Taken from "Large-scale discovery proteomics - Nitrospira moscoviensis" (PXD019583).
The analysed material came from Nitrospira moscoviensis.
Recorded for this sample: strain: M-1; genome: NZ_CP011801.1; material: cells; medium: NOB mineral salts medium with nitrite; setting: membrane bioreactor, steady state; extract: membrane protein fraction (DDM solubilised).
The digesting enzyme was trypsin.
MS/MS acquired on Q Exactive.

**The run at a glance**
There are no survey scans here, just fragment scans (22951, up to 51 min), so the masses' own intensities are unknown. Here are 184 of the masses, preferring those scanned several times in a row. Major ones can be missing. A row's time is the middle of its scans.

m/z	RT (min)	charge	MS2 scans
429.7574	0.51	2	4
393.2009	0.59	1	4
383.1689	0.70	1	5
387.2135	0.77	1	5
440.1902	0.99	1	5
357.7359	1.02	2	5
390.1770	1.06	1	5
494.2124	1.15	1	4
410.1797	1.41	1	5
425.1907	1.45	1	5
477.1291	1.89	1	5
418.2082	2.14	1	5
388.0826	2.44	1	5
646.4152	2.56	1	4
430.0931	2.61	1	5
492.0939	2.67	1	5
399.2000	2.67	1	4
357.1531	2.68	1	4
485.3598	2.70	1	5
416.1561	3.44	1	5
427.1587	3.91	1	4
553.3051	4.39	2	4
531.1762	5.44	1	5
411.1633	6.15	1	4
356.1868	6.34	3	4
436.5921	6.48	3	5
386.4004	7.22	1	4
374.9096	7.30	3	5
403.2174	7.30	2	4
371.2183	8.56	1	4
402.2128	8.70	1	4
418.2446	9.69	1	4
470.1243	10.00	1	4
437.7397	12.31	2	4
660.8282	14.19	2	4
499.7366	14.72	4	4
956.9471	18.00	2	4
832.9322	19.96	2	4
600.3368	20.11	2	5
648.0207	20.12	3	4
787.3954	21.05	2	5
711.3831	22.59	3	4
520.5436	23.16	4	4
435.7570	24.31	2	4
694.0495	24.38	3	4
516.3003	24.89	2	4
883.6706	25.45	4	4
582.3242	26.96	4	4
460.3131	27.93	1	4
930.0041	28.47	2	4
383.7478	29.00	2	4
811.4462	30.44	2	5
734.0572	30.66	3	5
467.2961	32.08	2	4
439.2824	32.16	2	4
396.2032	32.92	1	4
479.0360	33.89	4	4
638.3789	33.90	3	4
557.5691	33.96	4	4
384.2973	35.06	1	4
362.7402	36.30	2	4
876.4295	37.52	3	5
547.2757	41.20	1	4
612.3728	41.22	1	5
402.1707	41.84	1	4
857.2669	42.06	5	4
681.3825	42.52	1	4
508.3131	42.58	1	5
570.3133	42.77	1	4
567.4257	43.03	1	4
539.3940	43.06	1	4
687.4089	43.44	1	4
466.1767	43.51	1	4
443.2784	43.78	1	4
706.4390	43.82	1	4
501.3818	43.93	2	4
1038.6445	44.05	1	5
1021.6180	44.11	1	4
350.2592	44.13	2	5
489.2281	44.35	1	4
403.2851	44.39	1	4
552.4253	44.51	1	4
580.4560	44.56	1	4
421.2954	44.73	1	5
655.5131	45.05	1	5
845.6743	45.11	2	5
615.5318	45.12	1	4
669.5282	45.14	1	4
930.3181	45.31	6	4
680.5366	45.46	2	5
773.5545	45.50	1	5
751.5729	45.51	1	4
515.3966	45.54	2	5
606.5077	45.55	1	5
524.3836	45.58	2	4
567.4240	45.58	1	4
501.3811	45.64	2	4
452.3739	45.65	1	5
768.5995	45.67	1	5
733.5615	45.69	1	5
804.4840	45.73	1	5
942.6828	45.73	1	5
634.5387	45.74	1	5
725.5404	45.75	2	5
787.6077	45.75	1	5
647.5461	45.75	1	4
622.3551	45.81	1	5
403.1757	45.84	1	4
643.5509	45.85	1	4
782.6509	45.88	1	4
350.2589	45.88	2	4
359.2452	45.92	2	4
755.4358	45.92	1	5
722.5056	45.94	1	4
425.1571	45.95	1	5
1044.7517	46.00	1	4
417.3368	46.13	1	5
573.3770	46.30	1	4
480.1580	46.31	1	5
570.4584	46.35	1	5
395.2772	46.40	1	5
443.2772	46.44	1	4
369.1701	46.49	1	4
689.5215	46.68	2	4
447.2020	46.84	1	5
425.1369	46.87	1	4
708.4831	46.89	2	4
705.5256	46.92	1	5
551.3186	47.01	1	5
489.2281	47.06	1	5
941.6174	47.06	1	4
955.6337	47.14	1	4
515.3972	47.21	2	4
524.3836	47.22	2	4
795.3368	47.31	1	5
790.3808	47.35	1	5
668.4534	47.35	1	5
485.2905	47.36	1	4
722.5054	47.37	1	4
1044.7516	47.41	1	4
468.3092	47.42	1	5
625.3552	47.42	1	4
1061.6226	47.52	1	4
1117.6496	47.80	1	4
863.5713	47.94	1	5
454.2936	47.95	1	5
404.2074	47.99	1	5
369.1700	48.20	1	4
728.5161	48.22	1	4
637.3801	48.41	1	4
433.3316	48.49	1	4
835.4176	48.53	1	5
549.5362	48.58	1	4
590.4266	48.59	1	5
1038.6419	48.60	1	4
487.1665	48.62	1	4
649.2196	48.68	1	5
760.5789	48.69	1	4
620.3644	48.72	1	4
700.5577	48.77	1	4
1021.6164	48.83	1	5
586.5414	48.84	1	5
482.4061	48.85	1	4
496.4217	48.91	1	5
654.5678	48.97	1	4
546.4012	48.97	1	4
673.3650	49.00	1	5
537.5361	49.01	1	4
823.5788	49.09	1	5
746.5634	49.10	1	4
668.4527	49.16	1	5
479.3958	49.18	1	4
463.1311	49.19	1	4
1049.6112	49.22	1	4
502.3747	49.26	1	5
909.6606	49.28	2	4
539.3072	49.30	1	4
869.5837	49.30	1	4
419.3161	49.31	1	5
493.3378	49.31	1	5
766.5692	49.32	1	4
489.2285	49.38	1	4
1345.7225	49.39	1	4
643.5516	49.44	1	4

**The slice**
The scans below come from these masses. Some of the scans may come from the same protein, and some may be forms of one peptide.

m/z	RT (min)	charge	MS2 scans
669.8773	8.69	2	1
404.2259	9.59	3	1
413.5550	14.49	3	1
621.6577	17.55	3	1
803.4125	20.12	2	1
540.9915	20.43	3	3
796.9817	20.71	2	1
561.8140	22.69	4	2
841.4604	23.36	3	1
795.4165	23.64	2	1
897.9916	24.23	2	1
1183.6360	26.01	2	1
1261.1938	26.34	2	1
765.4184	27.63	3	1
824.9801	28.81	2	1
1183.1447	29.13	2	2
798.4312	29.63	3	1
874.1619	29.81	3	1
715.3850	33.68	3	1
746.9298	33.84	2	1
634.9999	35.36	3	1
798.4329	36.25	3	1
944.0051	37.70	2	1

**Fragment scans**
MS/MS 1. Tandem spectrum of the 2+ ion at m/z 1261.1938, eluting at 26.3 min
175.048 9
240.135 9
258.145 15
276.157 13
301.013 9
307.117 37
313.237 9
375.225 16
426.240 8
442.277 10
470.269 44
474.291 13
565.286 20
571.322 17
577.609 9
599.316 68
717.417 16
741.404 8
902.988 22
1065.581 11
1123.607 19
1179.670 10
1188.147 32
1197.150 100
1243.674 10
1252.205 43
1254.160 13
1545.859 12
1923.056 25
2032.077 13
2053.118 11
Interpretation: RALEEPIRQIVANAGGEGSVVVEK (probable)
Source protein: Chaperonin GroEL (groEL, A0A0K2G9S5)
Explained peaks: y2 276.157 | y3 375.225 | y4 474.291 | y7 717.417 | y19 1923.056 | b4 470.269 | b5 599.316 | b17^2 902.988 | b22^2 1123.607 | b23^2 1188.147 | y2-H2O 258.145 | b21-NH3^2 1065.581 | a3 313.237 | a4 442.277 | a5 571.322 | p-H2O^2 1252.205

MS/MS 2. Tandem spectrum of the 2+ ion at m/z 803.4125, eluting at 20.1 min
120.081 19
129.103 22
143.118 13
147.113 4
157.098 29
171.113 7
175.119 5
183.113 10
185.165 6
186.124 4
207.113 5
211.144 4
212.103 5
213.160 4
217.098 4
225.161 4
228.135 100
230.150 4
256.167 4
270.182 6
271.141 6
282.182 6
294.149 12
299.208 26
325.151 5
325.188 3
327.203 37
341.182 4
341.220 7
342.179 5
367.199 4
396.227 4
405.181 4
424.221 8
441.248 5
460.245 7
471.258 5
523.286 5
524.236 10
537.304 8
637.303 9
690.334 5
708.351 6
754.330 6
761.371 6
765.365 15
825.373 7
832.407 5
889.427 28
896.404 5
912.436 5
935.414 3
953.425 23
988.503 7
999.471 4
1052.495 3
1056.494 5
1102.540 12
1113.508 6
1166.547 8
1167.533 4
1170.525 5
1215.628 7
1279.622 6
Interpretation: GVAVINVGAATETEM(+15.99)K (confident)
Source protein: Chaperonin GroEL (groEL, A0A0K2G9S5)
Explained peaks: y1 147.113 | y2 294.149 | y4 524.236 | y6 754.330 | y7 825.373 | y8 896.404 | y9 953.425 | y10 1052.495 | y11 1166.547 | y12 1279.622 | b2 157.098 | b3 228.135 | b4 327.203 | y2-CH4SO 230.150 | y3-H2O 405.181 | y4-CH4SO 460.245 | y6-CH4SO 690.334 | y7-CH4SO 761.371 | y8-CH4SO 832.407 | y9-CH4SO 889.427 | y9-H2O 935.414 | y10-CH4SO 988.503 | y11-CH4SO 1102.540 | y12-CH4SO 1215.628 | b6-NH3 537.304 | a2 129.103 | a4 299.208 | VA-CO internal 143.118 | VA internal 171.113 | VI-CO internal 185.165 | VI internal 213.160 | VAV internal 270.182 | NVG internal 271.141 | NVGA internal 342.179

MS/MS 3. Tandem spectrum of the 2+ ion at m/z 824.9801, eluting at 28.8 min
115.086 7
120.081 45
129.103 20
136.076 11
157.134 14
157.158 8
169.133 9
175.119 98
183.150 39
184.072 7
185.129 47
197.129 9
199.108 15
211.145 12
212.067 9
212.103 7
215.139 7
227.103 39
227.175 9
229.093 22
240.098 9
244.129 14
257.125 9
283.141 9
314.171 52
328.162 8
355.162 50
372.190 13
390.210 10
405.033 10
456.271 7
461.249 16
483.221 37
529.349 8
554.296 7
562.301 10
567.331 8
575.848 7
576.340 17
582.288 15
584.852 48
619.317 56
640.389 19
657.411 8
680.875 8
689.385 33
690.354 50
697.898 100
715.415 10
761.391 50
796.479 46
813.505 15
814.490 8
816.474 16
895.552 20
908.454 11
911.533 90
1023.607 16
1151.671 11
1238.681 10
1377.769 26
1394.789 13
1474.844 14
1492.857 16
Interpretation: (+27.99)-LIPEQQVGVNIVRR (unlikely)
Source protein: Chaperonin GroEL (groEL, A0A0K2G9S5), if the peptide is right
Explained peaks: y1 175.119 | y5 657.411 | y7 813.505 | y10^2 584.852 | y12 1394.789 | y12^2 697.898 | b13 1474.844 | y5-NH3 640.389 | y7-NH3 796.479 | y8-NH3 895.552 | y9-NH3 1023.607 | y10-NH3 1151.671 | y10-NH3^2 576.340 | y12-NH3 1377.769 | y12-NH3^2 689.385 | a2 227.175 | p-NH3^2 816.474 | PEQ internal 355.162 | PEQQ internal 483.221 | PEQQV internal 582.288

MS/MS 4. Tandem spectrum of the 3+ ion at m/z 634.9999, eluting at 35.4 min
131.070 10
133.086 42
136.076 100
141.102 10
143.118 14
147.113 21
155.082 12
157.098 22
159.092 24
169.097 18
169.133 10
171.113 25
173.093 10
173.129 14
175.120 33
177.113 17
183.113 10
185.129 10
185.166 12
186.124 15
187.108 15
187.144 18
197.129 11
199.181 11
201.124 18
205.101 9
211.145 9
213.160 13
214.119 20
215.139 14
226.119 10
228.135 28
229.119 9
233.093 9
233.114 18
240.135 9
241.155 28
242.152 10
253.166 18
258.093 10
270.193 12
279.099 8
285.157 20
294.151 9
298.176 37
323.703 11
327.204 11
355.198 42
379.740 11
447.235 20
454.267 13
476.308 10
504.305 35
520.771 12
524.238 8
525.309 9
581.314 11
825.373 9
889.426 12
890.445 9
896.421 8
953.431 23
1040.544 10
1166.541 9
Compared with scan 2, the neutral mass is about 297.17 Da heavier. Shared peaks include that scan's y1, y2, y4, y7, y9 and y11. Shifted by that mass: that scan's b2 to 454.267 (b5 here), b3 to 525.309 (b6 here).
Interpretation: (+27.99)-IVGGVAVINVGAATETEM(+15.99)K (probable)
Source protein: Chaperonin GroEL (groEL, A0A0K2G9S5)
Explained peaks: y1 147.113 | y2 294.151 | y4 524.238 | y7 825.373 | y9 953.431 | y11 1166.541 | b2 241.155 | b3 298.176 | b4 355.198 | b5 454.267 | b6 525.309 | y9-CH4SO 889.426 | a2 213.160 | a4 327.204 | VGG internal 214.119 | GVA internal 228.135 | GGVA internal 285.157

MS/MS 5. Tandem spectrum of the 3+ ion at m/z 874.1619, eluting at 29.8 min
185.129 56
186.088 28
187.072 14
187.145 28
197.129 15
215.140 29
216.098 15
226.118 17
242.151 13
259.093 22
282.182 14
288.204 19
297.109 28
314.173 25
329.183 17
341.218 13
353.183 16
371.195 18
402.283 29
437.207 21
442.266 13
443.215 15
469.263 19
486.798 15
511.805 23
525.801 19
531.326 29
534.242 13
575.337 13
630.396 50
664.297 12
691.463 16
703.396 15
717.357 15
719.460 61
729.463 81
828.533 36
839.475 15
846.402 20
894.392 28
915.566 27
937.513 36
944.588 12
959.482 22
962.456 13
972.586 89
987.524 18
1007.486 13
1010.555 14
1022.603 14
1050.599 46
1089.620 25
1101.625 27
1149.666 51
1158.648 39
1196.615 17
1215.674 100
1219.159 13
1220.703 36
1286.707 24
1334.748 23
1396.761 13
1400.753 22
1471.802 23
Interpretation: ALEEPIRQIVANAGGEGSVVVEKVR (probable)
Source protein: Chaperonin GroEL (groEL, A0A0K2G9S5)
Explained peaks: y3 402.283 | y4 531.326 | y5 630.396 | y6 729.463 | y7 828.533 | y8 915.566 | y9 972.586 | y9^2 486.798 | y10 1101.625 | y11 1158.648 | y12 1215.674 | y13 1286.707 | y14 1400.753 | y15 1471.802 | y21^2 1089.620 | b2 185.129 | b3 314.173 | b4 443.215 | b8 937.513 | b8^2 469.263 | b9 1050.599 | b9^2 525.801 | b10 1149.666 | b10^2 575.337 | b11 1220.703 | b12 1334.748 | b13^2 703.396 | b20-NH3^2 987.524 | a9 1022.603 | AN internal 186.088 | GE internal 187.072 | QI internal 242.151 | EE internal 259.093 | QIV internal 341.218

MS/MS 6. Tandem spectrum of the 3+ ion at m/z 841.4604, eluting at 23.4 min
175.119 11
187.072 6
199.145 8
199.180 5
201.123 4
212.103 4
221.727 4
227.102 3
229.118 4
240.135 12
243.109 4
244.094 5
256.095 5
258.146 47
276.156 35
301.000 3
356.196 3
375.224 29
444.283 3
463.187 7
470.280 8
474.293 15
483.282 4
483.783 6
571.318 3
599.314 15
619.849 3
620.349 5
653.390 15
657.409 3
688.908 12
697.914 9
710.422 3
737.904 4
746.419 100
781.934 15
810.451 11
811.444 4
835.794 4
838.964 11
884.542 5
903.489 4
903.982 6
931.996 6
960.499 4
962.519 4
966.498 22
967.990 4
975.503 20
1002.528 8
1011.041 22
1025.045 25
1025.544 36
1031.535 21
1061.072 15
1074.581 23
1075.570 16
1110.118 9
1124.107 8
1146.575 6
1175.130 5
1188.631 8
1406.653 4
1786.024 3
Relative to scan 1, this peptide measures about 0.99 Da heavier. Shared peaks include scan 1's b4, b5, y2, y3 and y4. Shifted by that mass, divided by the ion's charge: scan 1's b22^2 to 1124.107, b23^2 to 1188.631.
Interpretation: RALEEPIRQIVAN(+0.98)AGGEGSVVVEK (confident)
Source protein: Chaperonin GroEL (groEL, A0A0K2G9S5)
Explained peaks: y2 276.156 | y3 375.224 | y4 474.293 | y9 903.489 | y10 960.499 | y11 1031.535 | y12 1146.575 | y19^2 962.519 | b4 470.280 | b5 599.314 | b8^2 483.282 | b11^2 653.390 | b12^2 688.908 | b13^2 746.419 | b14^2 781.934 | b15^2 810.451 | b16^2 838.964 | b18^2 931.996 | b19^2 975.503 | b20^2 1025.045 | b21^2 1074.581 | b22^2 1124.107 | b23^2 1188.631 | y2-H2O 258.146 | y23-NH3^2 1175.130 | b13-NH3^2 737.904 | b19-H2O^2 966.498 | a5 571.318 | p-NH3^3 835.794 | AN(+0.98) internal 187.072 | VV internal 199.145 | VE-CO internal 201.123 | EP internal 227.102 | VE internal 229.118 | N(+0.98)AG internal 244.094 | b20^2 iso1 1025.544

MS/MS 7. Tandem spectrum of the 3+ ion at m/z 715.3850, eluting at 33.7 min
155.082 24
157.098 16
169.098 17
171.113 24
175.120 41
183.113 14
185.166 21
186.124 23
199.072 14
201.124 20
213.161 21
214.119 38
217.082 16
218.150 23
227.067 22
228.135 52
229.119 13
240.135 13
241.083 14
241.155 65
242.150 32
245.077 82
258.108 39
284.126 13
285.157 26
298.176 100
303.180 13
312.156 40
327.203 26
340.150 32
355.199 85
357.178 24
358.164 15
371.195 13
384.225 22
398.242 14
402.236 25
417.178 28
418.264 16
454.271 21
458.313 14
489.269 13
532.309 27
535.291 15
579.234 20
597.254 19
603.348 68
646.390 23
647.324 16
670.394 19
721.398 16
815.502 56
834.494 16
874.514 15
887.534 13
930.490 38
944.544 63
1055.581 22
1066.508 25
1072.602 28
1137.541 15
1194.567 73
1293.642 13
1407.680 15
Compared with scan 4, this peptide measures about 241.16 Da heavier. Recurring here: that scan's b2, b3, b4 and b5. Moved by the same mass: that scan's y7 to 1066.508 (y9 here), y9 to 1194.567 (y11 here), y11 to 1407.680 (y13 here).
Interpretation: (+27.99)-IVGGVAVINVGAATETEMKEK (probable)
Source protein: Chaperonin GroEL (groEL, A0A0K2G9S5)
Explained peaks: y4 535.291 | y9 1066.508 | y10 1137.541 | y11 1194.567 | y12 1293.642 | y12^2 647.324 | y13 1407.680 | b2 241.155 | b3 298.176 | b4 355.199 | b5 454.271 | a2 213.161 | a4 327.203 | VGG internal 214.119 | GVA internal 228.135 | GGVA internal 285.157 | INVG internal 384.225 | AVIN internal 398.242

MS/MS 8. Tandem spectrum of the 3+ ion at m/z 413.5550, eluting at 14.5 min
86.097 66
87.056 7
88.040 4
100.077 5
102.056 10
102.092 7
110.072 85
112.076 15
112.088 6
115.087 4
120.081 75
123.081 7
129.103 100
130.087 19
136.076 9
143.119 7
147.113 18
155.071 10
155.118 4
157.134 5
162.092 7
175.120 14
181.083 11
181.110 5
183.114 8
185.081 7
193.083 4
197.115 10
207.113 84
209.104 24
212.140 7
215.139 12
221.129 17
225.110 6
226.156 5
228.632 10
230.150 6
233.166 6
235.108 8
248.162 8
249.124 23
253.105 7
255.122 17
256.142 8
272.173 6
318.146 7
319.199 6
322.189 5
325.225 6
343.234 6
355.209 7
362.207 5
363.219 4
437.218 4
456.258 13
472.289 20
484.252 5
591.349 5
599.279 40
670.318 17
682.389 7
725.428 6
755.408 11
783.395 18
Interpretation: (+27.99)-ARVEDALHATK (likely)
Source protein: Chaperonin GroEL (groEL, A0A0K2G9S5), if the peptide is right
Explained peaks: y1 147.113 | y2 248.162 | y3 319.199 | y4 456.258 | y4^2 228.632 | y7 755.408 | b2 256.142 | b3 355.209 | b4 484.252 | b5 599.279 | b6 670.318 | b7 783.395 | y1-H2O 129.103 | y1-NH3 130.087 | y2-H2O 230.150 | ALH internal 322.189 | DALH internal 437.218 | immonium L/I 86.097 | immonium D 88.040 | immonium E 102.056 | immonium H 110.072 | immonium R-NH3 112.088

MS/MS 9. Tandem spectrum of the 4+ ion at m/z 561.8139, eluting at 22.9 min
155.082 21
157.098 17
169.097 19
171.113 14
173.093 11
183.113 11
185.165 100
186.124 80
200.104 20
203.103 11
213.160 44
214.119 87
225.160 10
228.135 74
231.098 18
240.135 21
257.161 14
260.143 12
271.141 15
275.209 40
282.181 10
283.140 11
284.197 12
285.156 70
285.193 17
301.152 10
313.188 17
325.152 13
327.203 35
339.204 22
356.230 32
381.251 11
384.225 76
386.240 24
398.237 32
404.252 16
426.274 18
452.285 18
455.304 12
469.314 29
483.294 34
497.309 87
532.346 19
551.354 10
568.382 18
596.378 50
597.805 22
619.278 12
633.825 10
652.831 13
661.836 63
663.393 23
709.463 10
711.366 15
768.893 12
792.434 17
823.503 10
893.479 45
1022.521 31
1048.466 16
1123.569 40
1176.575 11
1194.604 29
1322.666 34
Interpretation: IVGGVAVINVGAATETEMKEKK (confident)
Source protein: Chaperonin GroEL (groEL, A0A0K2G9S5)
Explained peaks: y2 275.209 | y3 404.252 | y4 532.346 | y5 663.393 | y6 792.434 | y7 893.479 | y8 1022.521 | y9 1123.569 | y10 1194.604 | y10^2 597.805 | y12 1322.666 | y12^2 661.836 | y13^2 711.366 | b2 213.160 | b4 327.203 | b5 426.274 | b6 497.309 | b7 596.378 | b8 709.463 | b9 823.503 | y3-H2O 386.240 | y12-H2O^2 652.831 | a2 185.165 | a6 469.314 | a7 568.382 | AT-H2O internal 155.082 | VG internal 157.098 | VA internal 171.113 | AT internal 173.093 | NV-CO internal 186.124 | GAA internal 200.104 | TE-CO internal 203.103 | NV internal 214.119 | IN internal 228.135 | TE internal 231.098 | MK internal 260.143 | NVG internal 271.141 | AVI internal 284.197 | GGVA internal 285.156 | GAAT internal 301.152 | VGGV internal 313.188 | INVG internal 384.225

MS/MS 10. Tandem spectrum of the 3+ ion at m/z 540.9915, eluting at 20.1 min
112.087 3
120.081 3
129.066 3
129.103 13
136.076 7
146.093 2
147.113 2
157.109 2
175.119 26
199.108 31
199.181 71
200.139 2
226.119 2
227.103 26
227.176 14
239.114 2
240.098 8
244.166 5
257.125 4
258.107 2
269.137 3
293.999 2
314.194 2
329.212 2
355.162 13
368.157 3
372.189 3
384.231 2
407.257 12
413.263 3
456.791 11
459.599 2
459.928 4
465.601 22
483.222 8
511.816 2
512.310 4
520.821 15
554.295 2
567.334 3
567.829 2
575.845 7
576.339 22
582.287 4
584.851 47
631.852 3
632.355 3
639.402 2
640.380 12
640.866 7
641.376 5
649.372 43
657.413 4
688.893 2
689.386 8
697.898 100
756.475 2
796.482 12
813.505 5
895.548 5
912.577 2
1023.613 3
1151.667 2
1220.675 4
Interpretation: LIPEQQVGVNIVRR (confident)
Source protein: Chaperonin GroEL (groEL, A0A0K2G9S5)
Explained peaks: y1 175.119 | y5 657.413 | y5^2 329.212 | y7 813.505 | y7^2 407.257 | y8 912.577 | y8^2 456.791 | y9^2 520.821 | y10^2 584.851 | y11^2 649.372 | y12^2 697.898 | y12^3 465.601 | b2 227.176 | y1-H2O 157.109 | y2-NH3 314.194 | y3-NH3 413.263 | y7-NH3 796.482 | y8-NH3 895.548 | y9-NH3 1023.613 | y9-NH3^2 512.310 | y10-NH3 1151.667 | y10-NH3^2 576.339 | y12-H2O^2 688.893 | y12-NH3^2 689.386 | a2 199.181 | PE-CO internal 199.108 | PE internal 227.103 | EQ-H2O internal 240.098 | QQ internal 257.125 | EQ internal 258.107 | PEQ internal 355.162 | PEQQ internal 483.222 | PEQQV internal 582.287 | immonium R-NH3 112.087

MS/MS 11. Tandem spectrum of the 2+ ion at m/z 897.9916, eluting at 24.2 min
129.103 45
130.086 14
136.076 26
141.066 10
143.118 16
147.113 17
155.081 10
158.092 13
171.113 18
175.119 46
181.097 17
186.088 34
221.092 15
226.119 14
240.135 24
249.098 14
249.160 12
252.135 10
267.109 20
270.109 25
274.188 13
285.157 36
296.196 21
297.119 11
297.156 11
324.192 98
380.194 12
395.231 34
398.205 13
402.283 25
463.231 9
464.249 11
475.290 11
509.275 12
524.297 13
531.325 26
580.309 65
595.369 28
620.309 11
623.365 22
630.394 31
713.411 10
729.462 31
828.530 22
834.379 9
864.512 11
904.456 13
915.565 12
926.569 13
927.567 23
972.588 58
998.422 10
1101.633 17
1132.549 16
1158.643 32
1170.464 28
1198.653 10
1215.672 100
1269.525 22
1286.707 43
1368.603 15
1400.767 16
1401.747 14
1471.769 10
Against scan 5, the neutral mass is about 825.50 Da lighter. The peaks in common include that scan's y7, y8, y9, y10, y11, y12, y13 and y14.
Interpretation: (-17.03)-QIVANAGGEGSVVVEKVR (confident)
Source protein: Chaperonin GroEL (groEL, A0A0K2G9S5)
Explained peaks: y1 175.119 | y2 274.188 | y3 402.283 | y4 531.325 | y5 630.394 | y6 729.462 | y7 828.530 | y8 915.565 | y9 972.588 | y10 1101.633 | y11 1158.643 | y12 1215.672 | y13 1286.707 | y14 1400.767 | b3 324.192 | b4 395.231 | b5 509.275 | b6 580.309 | y1-NH3 158.092 | y12-NH3 1198.653 | b7-NH3 620.309 | a3 296.196 | VA-CO internal 143.118 | VA internal 171.113 | AN internal 186.088 | VAN internal 285.157

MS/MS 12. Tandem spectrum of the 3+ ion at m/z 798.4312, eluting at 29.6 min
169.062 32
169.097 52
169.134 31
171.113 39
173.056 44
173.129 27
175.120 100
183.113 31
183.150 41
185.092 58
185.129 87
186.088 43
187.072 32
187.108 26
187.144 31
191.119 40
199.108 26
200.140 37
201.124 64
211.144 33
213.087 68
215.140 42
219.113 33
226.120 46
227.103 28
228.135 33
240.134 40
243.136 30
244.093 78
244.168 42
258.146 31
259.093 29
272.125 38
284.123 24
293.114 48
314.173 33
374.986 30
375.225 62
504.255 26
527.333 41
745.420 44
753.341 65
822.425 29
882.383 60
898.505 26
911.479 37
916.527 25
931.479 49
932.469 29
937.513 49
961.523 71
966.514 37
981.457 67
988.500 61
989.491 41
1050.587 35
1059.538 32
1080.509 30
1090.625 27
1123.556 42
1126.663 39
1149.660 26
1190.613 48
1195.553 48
Interpretation: ALEEPIRQIVANAGGEGS(+27.99)VVVEK (unlikely)
Source protein: Chaperonin GroEL (groEL, A0A0K2G9S5), if the peptide is right
Explained peaks: y3 375.225 | y7 745.420 | y9 931.479 | y10 988.500 | y11 1059.538 | b2 185.129 | b3 314.173 | b8 937.513 | b9 1050.587 | b10 1149.660 | y2-H2O 258.146

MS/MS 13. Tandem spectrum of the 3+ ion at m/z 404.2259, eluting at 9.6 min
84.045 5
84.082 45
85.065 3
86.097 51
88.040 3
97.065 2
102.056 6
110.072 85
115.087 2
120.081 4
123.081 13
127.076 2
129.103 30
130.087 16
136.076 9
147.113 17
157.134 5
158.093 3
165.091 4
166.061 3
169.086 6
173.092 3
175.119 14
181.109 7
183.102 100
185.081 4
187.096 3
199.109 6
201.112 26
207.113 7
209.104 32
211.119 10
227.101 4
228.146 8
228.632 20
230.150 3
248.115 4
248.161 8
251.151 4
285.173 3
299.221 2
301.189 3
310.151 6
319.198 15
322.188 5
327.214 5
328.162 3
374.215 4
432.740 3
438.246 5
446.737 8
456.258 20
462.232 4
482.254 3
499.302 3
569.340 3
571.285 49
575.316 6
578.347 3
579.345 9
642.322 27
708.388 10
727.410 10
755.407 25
Interpretation: ARVEDALHATK (confident)
Source protein: Chaperonin GroEL (groEL, A0A0K2G9S5)
Explained peaks: y1 147.113 | y2 248.161 | y3 319.198 | y5 569.340 | y5^2 285.173 | b2 228.146 | b3 327.214 | b4 456.258 | b4^2 228.632 | b5 571.285 | b6 642.322 | b7 755.407 | b8^2 446.737 | b9^2 482.254 | y1-H2O 129.103 | y1-NH3 130.087 | y2-H2O 230.150 | y3-H2O 301.189 | b2-NH3 211.119 | b4-H2O 438.246 | a3 299.221 | a7 727.410 | AT internal 173.092 | HA-CO internal 181.109 | HA internal 209.104 | LH internal 251.151 | HAT internal 310.151 | ALH internal 322.188 | immonium E-H2O 84.045 | immonium K-NH3 84.082 | immonium L/I 86.097 | immonium D 88.040 | immonium E 102.056 | immonium H 110.072

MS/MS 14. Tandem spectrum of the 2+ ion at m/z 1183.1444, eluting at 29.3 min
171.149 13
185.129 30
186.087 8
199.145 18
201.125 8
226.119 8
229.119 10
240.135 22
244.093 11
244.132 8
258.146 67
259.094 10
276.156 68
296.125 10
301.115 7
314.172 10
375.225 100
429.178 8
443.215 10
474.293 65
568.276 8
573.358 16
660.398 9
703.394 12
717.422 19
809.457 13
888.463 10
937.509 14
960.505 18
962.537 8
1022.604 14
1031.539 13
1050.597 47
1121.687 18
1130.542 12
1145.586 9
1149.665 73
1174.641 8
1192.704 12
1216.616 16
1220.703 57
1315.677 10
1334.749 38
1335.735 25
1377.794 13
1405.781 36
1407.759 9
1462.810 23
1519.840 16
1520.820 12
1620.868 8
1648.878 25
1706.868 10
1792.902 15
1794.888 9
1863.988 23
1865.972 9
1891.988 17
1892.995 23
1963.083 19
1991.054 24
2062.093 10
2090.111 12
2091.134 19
Compared with scan 1, the neutral mass is about 156.10 Da lighter. Shared peaks include that scan's y2, y3, y4 and y7. Moved by the same mass: scan 1's b4 to 314.172 (b3 here), b5 to 443.215 (b4 here).
Interpretation: ALEEPIRQIVANAGGEGSVVVEK (confident)
Source protein: Chaperonin GroEL (groEL, A0A0K2G9S5)
Explained peaks: y2 276.156 | y3 375.225 | y4 474.293 | y5 573.358 | y6 660.398 | y7 717.422 | y10 960.505 | y11 1031.539 | y12 1145.586 | y13 1216.616 | y14 1315.677 | b2 185.129 | b3 314.172 | b4 443.215 | b7 809.457 | b8 937.509 | b9 1050.597 | b10 1149.665 | b11 1220.703 | b12 1334.749 | b13 1405.781 | b13^2 703.394 | b14 1462.810 | b15 1519.840 | b16 1648.878 | b18 1792.902 | b19 1891.988 | b20 1991.054 | b21 2090.111 | y2-H2O 258.146 | b18-NH3^2 888.463 | a9 1022.604 | a11 1192.704 | a13 1377.794 | a16 1620.868 | a19 1863.988 | p-NH3^2 1174.641 | VV-CO internal 171.149 | AN internal 186.087 | VV internal 199.145 | VE-CO internal 201.125 | GSV-H2O internal 226.119 | VE internal 229.119 | GGE internal 244.093 | GSV internal 244.132 | EE internal 259.094 | GGEG internal 301.115 | b19 iso1 1892.995

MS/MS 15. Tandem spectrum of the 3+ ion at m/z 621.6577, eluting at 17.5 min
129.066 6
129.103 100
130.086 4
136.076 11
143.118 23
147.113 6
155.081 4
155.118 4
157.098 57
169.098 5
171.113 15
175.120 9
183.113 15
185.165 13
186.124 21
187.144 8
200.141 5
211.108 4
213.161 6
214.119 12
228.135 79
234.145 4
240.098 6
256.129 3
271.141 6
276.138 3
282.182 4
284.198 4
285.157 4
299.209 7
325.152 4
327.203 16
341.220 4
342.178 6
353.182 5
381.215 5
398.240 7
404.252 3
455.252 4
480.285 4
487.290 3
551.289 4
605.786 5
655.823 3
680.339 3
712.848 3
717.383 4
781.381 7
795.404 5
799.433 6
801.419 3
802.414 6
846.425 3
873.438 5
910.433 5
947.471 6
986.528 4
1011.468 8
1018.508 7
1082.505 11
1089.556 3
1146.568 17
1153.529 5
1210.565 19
Against scan 2, this peptide measures about 257.14 Da heavier. Shared peaks include that scan's b2, b3, b4 and y1. Moved by the same mass: that scan's y2 to 551.289 (y4 here), y4 to 781.381 (y6 here), y6 to 1011.468 (y8 here), y7 to 1082.505 (y9 here), y9 to 1210.565 (y11 here).
Interpretation: GVAVINVGAATETEM(+15.99)KEK (confident)
Source protein: Chaperonin GroEL (groEL, A0A0K2G9S5)
Explained peaks: y1 147.113 | y3 404.252 | y4 551.289 | y6 781.381 | y8 1011.468 | y9 1082.505 | y11 1210.565 | y11^2 605.786 | b2 157.098 | b3 228.135 | b4 327.203 | y1-NH3 130.086 | y4-CH4SO 487.290 | y6-CH4SO 717.383 | y7-CH4SO 846.425 | y8-CH4SO 947.471 | y9-CH4SO 1018.508 | y11-CH4SO 1146.568 | a2 129.103 | a3 200.141 | a4 299.209 | GA internal 129.066 | VA-CO internal 143.118 | VA internal 171.113 | VI-CO internal 185.165 | NV-CO internal 186.124 | VI internal 213.161 | NV internal 214.119 | NVG internal 271.141 | M(+15.99)K internal 276.138 | AVI internal 284.198 | NVGA internal 342.178 | AVIN internal 398.240

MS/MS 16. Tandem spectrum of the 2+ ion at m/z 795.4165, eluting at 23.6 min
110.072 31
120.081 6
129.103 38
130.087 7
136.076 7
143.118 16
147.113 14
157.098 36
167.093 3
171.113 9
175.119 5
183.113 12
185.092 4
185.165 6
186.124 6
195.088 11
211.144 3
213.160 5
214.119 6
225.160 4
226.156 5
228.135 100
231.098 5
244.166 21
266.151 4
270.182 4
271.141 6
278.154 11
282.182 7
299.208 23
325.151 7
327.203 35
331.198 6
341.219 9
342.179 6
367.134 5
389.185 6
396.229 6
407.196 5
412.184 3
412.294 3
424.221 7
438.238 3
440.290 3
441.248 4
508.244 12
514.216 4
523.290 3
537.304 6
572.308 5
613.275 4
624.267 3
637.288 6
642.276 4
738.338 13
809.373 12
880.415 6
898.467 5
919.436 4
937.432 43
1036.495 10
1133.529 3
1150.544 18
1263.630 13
Against scan 2, the neutral mass is about 15.99 Da lighter. Recurring here: that scan's b2, b3, b4 and y1. Shifted by that mass: scan 2's y2 to 278.154, y4 to 508.244, y6 to 738.338, y7 to 809.373, y8 to 880.415.
Interpretation: GVAVINVGAATETEMK (confident)
Source protein: Chaperonin GroEL (groEL, A0A0K2G9S5)
Explained peaks: y1 147.113 | y2 278.154 | y3 407.196 | y4 508.244 | y5 637.288 | y6 738.338 | y7 809.373 | y8 880.415 | y9 937.432 | y10 1036.495 | y11 1150.544 | y12 1263.630 | b2 157.098 | b3 228.135 | b4 327.203 | b5 440.290 | y1-NH3 130.087 | y3-H2O 389.185 | b6-NH3 537.304 | a2 129.103 | a4 299.208 | a5 412.294 | VA-CO internal 143.118 | VA internal 171.113 | VI-CO internal 185.165 | NV-CO internal 186.124 | VI internal 213.160 | NV internal 214.119 | TE internal 231.098 | VAV internal 270.182 | NVG internal 271.141 | NVGA internal 342.179

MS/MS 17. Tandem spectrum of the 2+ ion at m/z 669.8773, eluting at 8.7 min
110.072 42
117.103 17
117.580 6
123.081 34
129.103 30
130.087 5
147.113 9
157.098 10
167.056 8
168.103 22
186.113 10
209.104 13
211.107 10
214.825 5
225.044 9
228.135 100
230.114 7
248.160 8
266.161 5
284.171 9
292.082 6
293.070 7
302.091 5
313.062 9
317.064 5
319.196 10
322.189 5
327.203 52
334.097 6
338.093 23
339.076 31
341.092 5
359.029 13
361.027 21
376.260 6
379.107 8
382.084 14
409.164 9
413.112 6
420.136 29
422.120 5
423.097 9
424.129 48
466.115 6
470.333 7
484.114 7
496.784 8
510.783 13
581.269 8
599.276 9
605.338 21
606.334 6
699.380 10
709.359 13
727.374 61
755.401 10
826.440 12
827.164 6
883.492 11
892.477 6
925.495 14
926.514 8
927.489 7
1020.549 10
Relative to scan 13, this peptide measures about 128.08 Da heavier. The peaks in common include scan 13's y1, y2 and y3. Shifted by that mass, divided by the ion's charge: scan 13's b5 to 699.380 (b6 here), b7 to 883.492 (b8 here), b8^2 to 510.783 (b9^2 here).
Interpretation: KARVEDALHATK (probable)
Source protein: Chaperonin GroEL (groEL, A0A0K2G9S5)
Explained peaks: y1 147.113 | y2 248.160 | y3 319.196 | y7 755.401 | b6 699.380 | b8 883.492 | b9 1020.549 | b9^2 510.783 | y1-H2O 129.103 | y1-NH3 130.087 | immonium H 110.072

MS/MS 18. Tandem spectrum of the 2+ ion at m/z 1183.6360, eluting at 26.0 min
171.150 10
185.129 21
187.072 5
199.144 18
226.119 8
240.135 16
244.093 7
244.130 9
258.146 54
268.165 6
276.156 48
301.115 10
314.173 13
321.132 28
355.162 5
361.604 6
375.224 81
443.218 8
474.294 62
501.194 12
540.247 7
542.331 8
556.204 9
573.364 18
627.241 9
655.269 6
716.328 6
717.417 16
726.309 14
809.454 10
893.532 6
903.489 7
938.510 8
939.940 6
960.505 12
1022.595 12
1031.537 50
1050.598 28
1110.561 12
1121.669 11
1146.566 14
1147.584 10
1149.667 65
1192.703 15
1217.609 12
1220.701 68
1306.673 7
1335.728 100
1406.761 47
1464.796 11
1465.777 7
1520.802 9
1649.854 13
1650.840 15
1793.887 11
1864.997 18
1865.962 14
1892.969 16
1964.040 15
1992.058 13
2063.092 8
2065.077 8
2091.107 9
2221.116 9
Compared with scan 14, this peptide measures about 0.98 Da heavier. The peaks in common include scan 14's b11, y2, y3, y4, y5, y7, y10 and y11. Shifted by that mass: that scan's b12 to 1335.728, b13 to 1406.761, b15 to 1520.802, b16 to 1649.854, b18 to 1793.887.
Interpretation: ALEEPIRQIVAN(+0.98)AGGEGSVVVEK (confident)
Source protein: Chaperonin GroEL (groEL, A0A0K2G9S5)
Explained peaks: y2 276.156 | y3 375.224 | y4 474.294 | y5 573.364 | y7 717.417 | y9 903.489 | y10 960.505 | y11 1031.537 | y12 1146.566 | y13 1217.609 | b2 185.129 | b3 314.173 | b4 443.218 | b7 809.454 | b9 1050.598 | b10 1149.667 | b11 1220.701 | b12 1335.728 | b13 1406.761 | b15 1520.802 | b16 1649.854 | b18 1793.887 | b19 1892.969 | b20 1992.058 | b21 2091.107 | y2-H2O 258.146 | a9 1022.595 | a10 1121.669 | a11 1192.703 | a20 1964.040 | VV-CO internal 171.150 | AN(+0.98) internal 187.072 | VV internal 199.144 | GSV-H2O internal 226.119 | N(+0.98)AG internal 244.093 | GSV internal 244.130 | N(+0.98)AGG internal 301.115

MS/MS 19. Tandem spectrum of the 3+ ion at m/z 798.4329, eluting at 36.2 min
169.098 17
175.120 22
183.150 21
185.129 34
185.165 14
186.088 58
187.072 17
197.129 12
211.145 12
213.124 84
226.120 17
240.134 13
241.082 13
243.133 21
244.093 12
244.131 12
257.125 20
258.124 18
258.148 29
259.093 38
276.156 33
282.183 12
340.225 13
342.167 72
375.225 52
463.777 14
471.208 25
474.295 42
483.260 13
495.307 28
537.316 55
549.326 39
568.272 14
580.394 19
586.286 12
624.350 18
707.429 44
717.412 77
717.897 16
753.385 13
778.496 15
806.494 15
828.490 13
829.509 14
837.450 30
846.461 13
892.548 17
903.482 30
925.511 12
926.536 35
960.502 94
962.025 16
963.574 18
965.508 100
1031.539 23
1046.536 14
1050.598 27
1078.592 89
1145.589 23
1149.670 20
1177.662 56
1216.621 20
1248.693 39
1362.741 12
Against scan 14, the neutral mass is about 28.00 Da heavier. Shared peaks include that scan's y2, y3, y4, y7, y10, y11, y12 and y13. Shifted by that mass: scan 14's b3 to 342.167, b4 to 471.208, b7 to 837.450, b8 to 965.508, b9 to 1078.592.
Interpretation: (+27.99)-ALEEPIRQIVANAGGEGSVVVEK (probable)
Source protein: Chaperonin GroEL (groEL, A0A0K2G9S5)
Explained peaks: y2 276.156 | y3 375.225 | y4 474.295 | y7 717.412 | y8 846.461 | y9 903.482 | y10 960.502 | y11 1031.539 | y12 1145.589 | y13 1216.621 | b2 213.124 | b3 342.167 | b4 471.208 | b7 837.450 | b8 965.508 | b8^2 483.260 | b9 1078.592 | b10 1177.662 | b11 1248.693 | b12 1362.741 | y2-H2O 258.148 | a2 185.129 | a9 1050.598 | a10 1149.670 | PI-CO internal 183.150 | AN internal 186.088 | GE internal 187.072 | PI internal 211.145 | GSV-H2O internal 226.120 | EE-H2O internal 241.082 | LE internal 243.133 | GGE internal 244.093 | GSV internal 244.131 | ANA internal 257.125 | EE internal 259.093 | PIRQ internal 495.307

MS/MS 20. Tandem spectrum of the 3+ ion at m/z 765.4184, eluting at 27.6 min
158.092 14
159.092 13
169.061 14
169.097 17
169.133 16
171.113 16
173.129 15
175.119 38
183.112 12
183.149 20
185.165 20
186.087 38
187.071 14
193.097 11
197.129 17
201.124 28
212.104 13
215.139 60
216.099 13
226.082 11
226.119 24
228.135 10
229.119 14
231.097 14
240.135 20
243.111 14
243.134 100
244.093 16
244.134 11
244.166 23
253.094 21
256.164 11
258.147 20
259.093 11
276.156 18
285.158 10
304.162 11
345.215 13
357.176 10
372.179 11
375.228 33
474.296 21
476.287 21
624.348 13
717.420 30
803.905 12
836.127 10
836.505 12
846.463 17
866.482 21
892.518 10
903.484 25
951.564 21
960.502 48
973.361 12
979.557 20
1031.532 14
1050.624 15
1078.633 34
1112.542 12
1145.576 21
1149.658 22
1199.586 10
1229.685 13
Relative to scan 14, this peptide measures about 71.04 Da lighter. Recurring here: that scan's y2, y3, y4, y7, y10, y11 and y12. Shifted by that mass: scan 14's b3 to 243.134 (b2 here), b4 to 372.179 (b3 here), b8 to 866.482 (b7 here), b9 to 979.557 (b8 here), b10 to 1078.633 (b9 here).
Interpretation: LEEPIRQIVANAGGEGSVVVEK (confident)
Source protein: Chaperonin GroEL (groEL, A0A0K2G9S5)
Explained peaks: y2 276.156 | y3 375.228 | y4 474.296 | y7 717.420 | y8 846.463 | y9 903.484 | y10 960.502 | y11 1031.532 | y12 1145.576 | b2 243.134 | b3 372.179 | b7 866.482 | b8 979.557 | b9 1078.633 | b10 1149.658 | y2-H2O 258.147 | y13-NH3 1199.586 | a2 215.139 | a8 951.564 | AN-CO internal 158.092 | GE-H2O internal 169.061 | VA internal 171.113 | AN internal 186.087 | GE internal 187.071 | VE-CO internal 201.124 | GGE-H2O internal 226.082 | VE internal 229.119 | EE-CO internal 231.097 | NAG internal 243.111 | GGE internal 244.093 | EE internal 259.093 | VAN internal 285.158

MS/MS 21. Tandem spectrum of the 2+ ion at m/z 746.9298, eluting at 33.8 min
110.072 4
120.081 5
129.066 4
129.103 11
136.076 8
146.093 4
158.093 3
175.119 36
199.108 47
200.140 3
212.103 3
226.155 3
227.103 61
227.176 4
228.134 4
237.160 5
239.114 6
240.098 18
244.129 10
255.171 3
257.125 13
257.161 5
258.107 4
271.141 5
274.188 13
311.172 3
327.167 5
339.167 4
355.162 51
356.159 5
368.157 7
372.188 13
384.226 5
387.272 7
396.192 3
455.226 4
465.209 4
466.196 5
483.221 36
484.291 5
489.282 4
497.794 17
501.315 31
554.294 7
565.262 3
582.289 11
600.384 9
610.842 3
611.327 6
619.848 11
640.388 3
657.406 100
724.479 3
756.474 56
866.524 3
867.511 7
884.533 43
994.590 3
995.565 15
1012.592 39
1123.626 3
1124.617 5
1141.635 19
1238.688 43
Interpretation: (+27.99)-LIPEQQVGVNIVR (probable)
Source protein: Chaperonin GroEL (groEL, A0A0K2G9S5)
Explained peaks: y1 175.119 | y2 274.188 | y3 387.272 | y4 501.315 | y5 600.384 | y6 657.406 | y7 756.474 | y8 884.533 | y9 1012.592 | y10 1141.635 | y11 1238.688 | y11^2 619.848 | b2 255.171 | y1-NH3 158.093 | y2-NH3 257.161 | y4-NH3 484.291 | y8-NH3 867.511 | y9-NH3 995.565 | y10-H2O 1123.626 | y10-NH3 1124.617 | y11-H2O^2 610.842 | b2-H2O 237.160 | a2 227.176 | PE-CO internal 199.108 | QV-CO internal 200.140 | PE internal 227.103 | QV internal 228.134 | EQ-H2O internal 240.098 | QQ internal 257.125 | EQ internal 258.107 | GVN internal 271.141 | PEQ internal 355.162 | QVGV internal 384.226 | PEQQ internal 483.221 | PEQQV internal 582.289

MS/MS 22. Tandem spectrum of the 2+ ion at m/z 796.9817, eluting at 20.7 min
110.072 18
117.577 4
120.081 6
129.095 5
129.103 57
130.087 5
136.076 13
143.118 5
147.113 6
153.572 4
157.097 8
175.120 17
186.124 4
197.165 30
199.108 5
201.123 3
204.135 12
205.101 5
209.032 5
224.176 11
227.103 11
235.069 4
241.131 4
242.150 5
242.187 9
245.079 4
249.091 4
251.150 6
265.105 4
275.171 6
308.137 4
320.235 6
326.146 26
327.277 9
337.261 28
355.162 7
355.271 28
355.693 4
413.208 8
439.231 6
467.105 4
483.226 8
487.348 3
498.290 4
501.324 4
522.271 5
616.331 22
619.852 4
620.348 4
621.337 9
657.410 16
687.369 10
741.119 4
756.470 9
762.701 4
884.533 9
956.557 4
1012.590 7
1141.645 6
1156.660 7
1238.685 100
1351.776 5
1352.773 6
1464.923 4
Compared with scan 21, the neutral mass is about 100.10 Da heavier. Shared peaks include that scan's y4, y6, y7, y8, y9, y10, y11 and y11^2. Moved by the same mass: that scan's b2 to 355.271 (b3 here).
Interpretation: KLIPEQQVGVNIVR (confident)
Source protein: Chaperonin GroEL (groEL, A0A0K2G9S5)
Explained peaks: y1 175.120 | y4 501.324 | y6 657.410 | y7 756.470 | y8 884.533 | y9 1012.590 | y10 1141.645 | y11 1238.685 | y11^2 619.852 | y12 1351.776 | b2 242.187 | b3 355.271 | y9-NH3^2 498.290 | b2-H2O 224.176 | b3-H2O 337.261 | a3 327.277 | VG-CO internal 129.103 | VG internal 157.097 | PE-CO internal 199.108 | PE internal 227.103 | PEQ internal 355.162 | y12 iso1 1352.773

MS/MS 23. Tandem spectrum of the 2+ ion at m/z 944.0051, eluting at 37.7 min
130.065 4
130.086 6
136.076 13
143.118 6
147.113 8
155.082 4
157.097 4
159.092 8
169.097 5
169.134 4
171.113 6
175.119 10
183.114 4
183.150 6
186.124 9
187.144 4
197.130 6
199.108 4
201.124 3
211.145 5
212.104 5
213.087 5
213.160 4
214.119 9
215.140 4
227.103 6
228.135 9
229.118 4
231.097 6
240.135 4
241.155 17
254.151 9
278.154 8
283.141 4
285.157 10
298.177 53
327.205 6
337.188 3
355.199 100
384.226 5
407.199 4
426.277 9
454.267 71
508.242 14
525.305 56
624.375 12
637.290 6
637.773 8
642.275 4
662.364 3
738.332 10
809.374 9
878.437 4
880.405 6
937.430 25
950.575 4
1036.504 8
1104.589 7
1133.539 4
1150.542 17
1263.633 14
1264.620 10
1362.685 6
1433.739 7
Relative to scan 4, the neutral mass is about 15.98 Da lighter. Recurring here: that scan's b2, b3, b4, b5, b6 and y1. Shifted by that mass: scan 4's y4 to 508.242, y7 to 809.374, y9 to 937.430, y11 to 1150.542.
Interpretation: (+27.99)-IVGGVAVINVGAATETEMK (probable)
Source protein: Chaperonin GroEL (groEL, A0A0K2G9S5)
Explained peaks: y1 147.113 | y2 278.154 | y3 407.199 | y4 508.242 | y5 637.290 | y6 738.332 | y7 809.374 | y8 880.405 | y9 937.430 | y10 1036.504 | y11 1150.542 | y12 1263.633 | y13 1362.685 | y14 1433.739 | b2 241.155 | b3 298.177 | b4 355.199 | b5 454.267 | b6 525.305 | b7 624.375 | b10 950.575 | y1-NH3 130.086 | b4-H2O 337.188 | a2 213.160 | a4 327.205 | VA-CO internal 143.118 | VG internal 157.097 | VA internal 171.113 | NV-CO internal 186.124 | TE-H2O internal 213.087 | NV internal 214.119 | IN internal 228.135 | TE internal 231.097 | GGVA internal 285.157 | INVG internal 384.226

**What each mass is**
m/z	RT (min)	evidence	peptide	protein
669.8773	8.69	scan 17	KARVEDALHATK	groEL
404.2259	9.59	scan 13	ARVEDALHATK	groEL
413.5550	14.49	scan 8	(+27.99)-ARVEDALHATK (uncertain)	groEL, if the peptide is right
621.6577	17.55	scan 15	GVAVINVGAATETEM(+15.99)KEK	groEL
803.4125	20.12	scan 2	GVAVINVGAATETEM(+15.99)K	groEL
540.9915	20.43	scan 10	LIPEQQVGVNIVRR	groEL
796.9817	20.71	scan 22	KLIPEQQVGVNIVR	groEL
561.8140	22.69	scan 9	IVGGVAVINVGAATETEMKEKK	groEL
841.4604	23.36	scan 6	RALEEPIRQIVAN(+0.98)AGGEGSVVVEK	groEL
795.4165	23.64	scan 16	GVAVINVGAATETEMK	groEL
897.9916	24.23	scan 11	(-17.03)-QIVANAGGEGSVVVEKVR	groEL
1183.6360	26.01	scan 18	ALEEPIRQIVAN(+0.98)AGGEGSVVVEK	groEL
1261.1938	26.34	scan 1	RALEEPIRQIVANAGGEGSVVVEK	groEL
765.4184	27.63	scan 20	LEEPIRQIVANAGGEGSVVVEK	groEL
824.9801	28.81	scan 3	(+27.99)-LIPEQQVGVNIVRR (only a guess)	groEL, if the peptide is right
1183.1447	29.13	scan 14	ALEEPIRQIVANAGGEGSVVVEK	groEL
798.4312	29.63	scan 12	ALEEPIRQIVANAGGEGS(+27.99)VVVEK (only a guess)	groEL, if the peptide is right
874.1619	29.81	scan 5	ALEEPIRQIVANAGGEGSVVVEKVR	groEL
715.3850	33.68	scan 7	(+27.99)-IVGGVAVINVGAATETEMKEK	groEL
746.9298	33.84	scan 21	(+27.99)-LIPEQQVGVNIVR	groEL
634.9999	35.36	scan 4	(+27.99)-IVGGVAVINVGAATETEM(+15.99)K	groEL
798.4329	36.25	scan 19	(+27.99)-ALEEPIRQIVANAGGEGSVVVEK	groEL
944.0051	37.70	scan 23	(+27.99)-IVGGVAVINVGAATETEMK	groEL

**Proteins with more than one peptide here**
- Scans 1, 2, 4, 5, 6, 7, 9, 10, 11, 13, 14, 15, 16, 17, 18, 19, 20, 21, 22 and 23: 15 peptides of Chaperonin GroEL (groEL, A0A0K2G9S5). These scans cover residues 371-403 and 429-468 of its 545 residues. Scans 3, 8 and 12 may belong here too.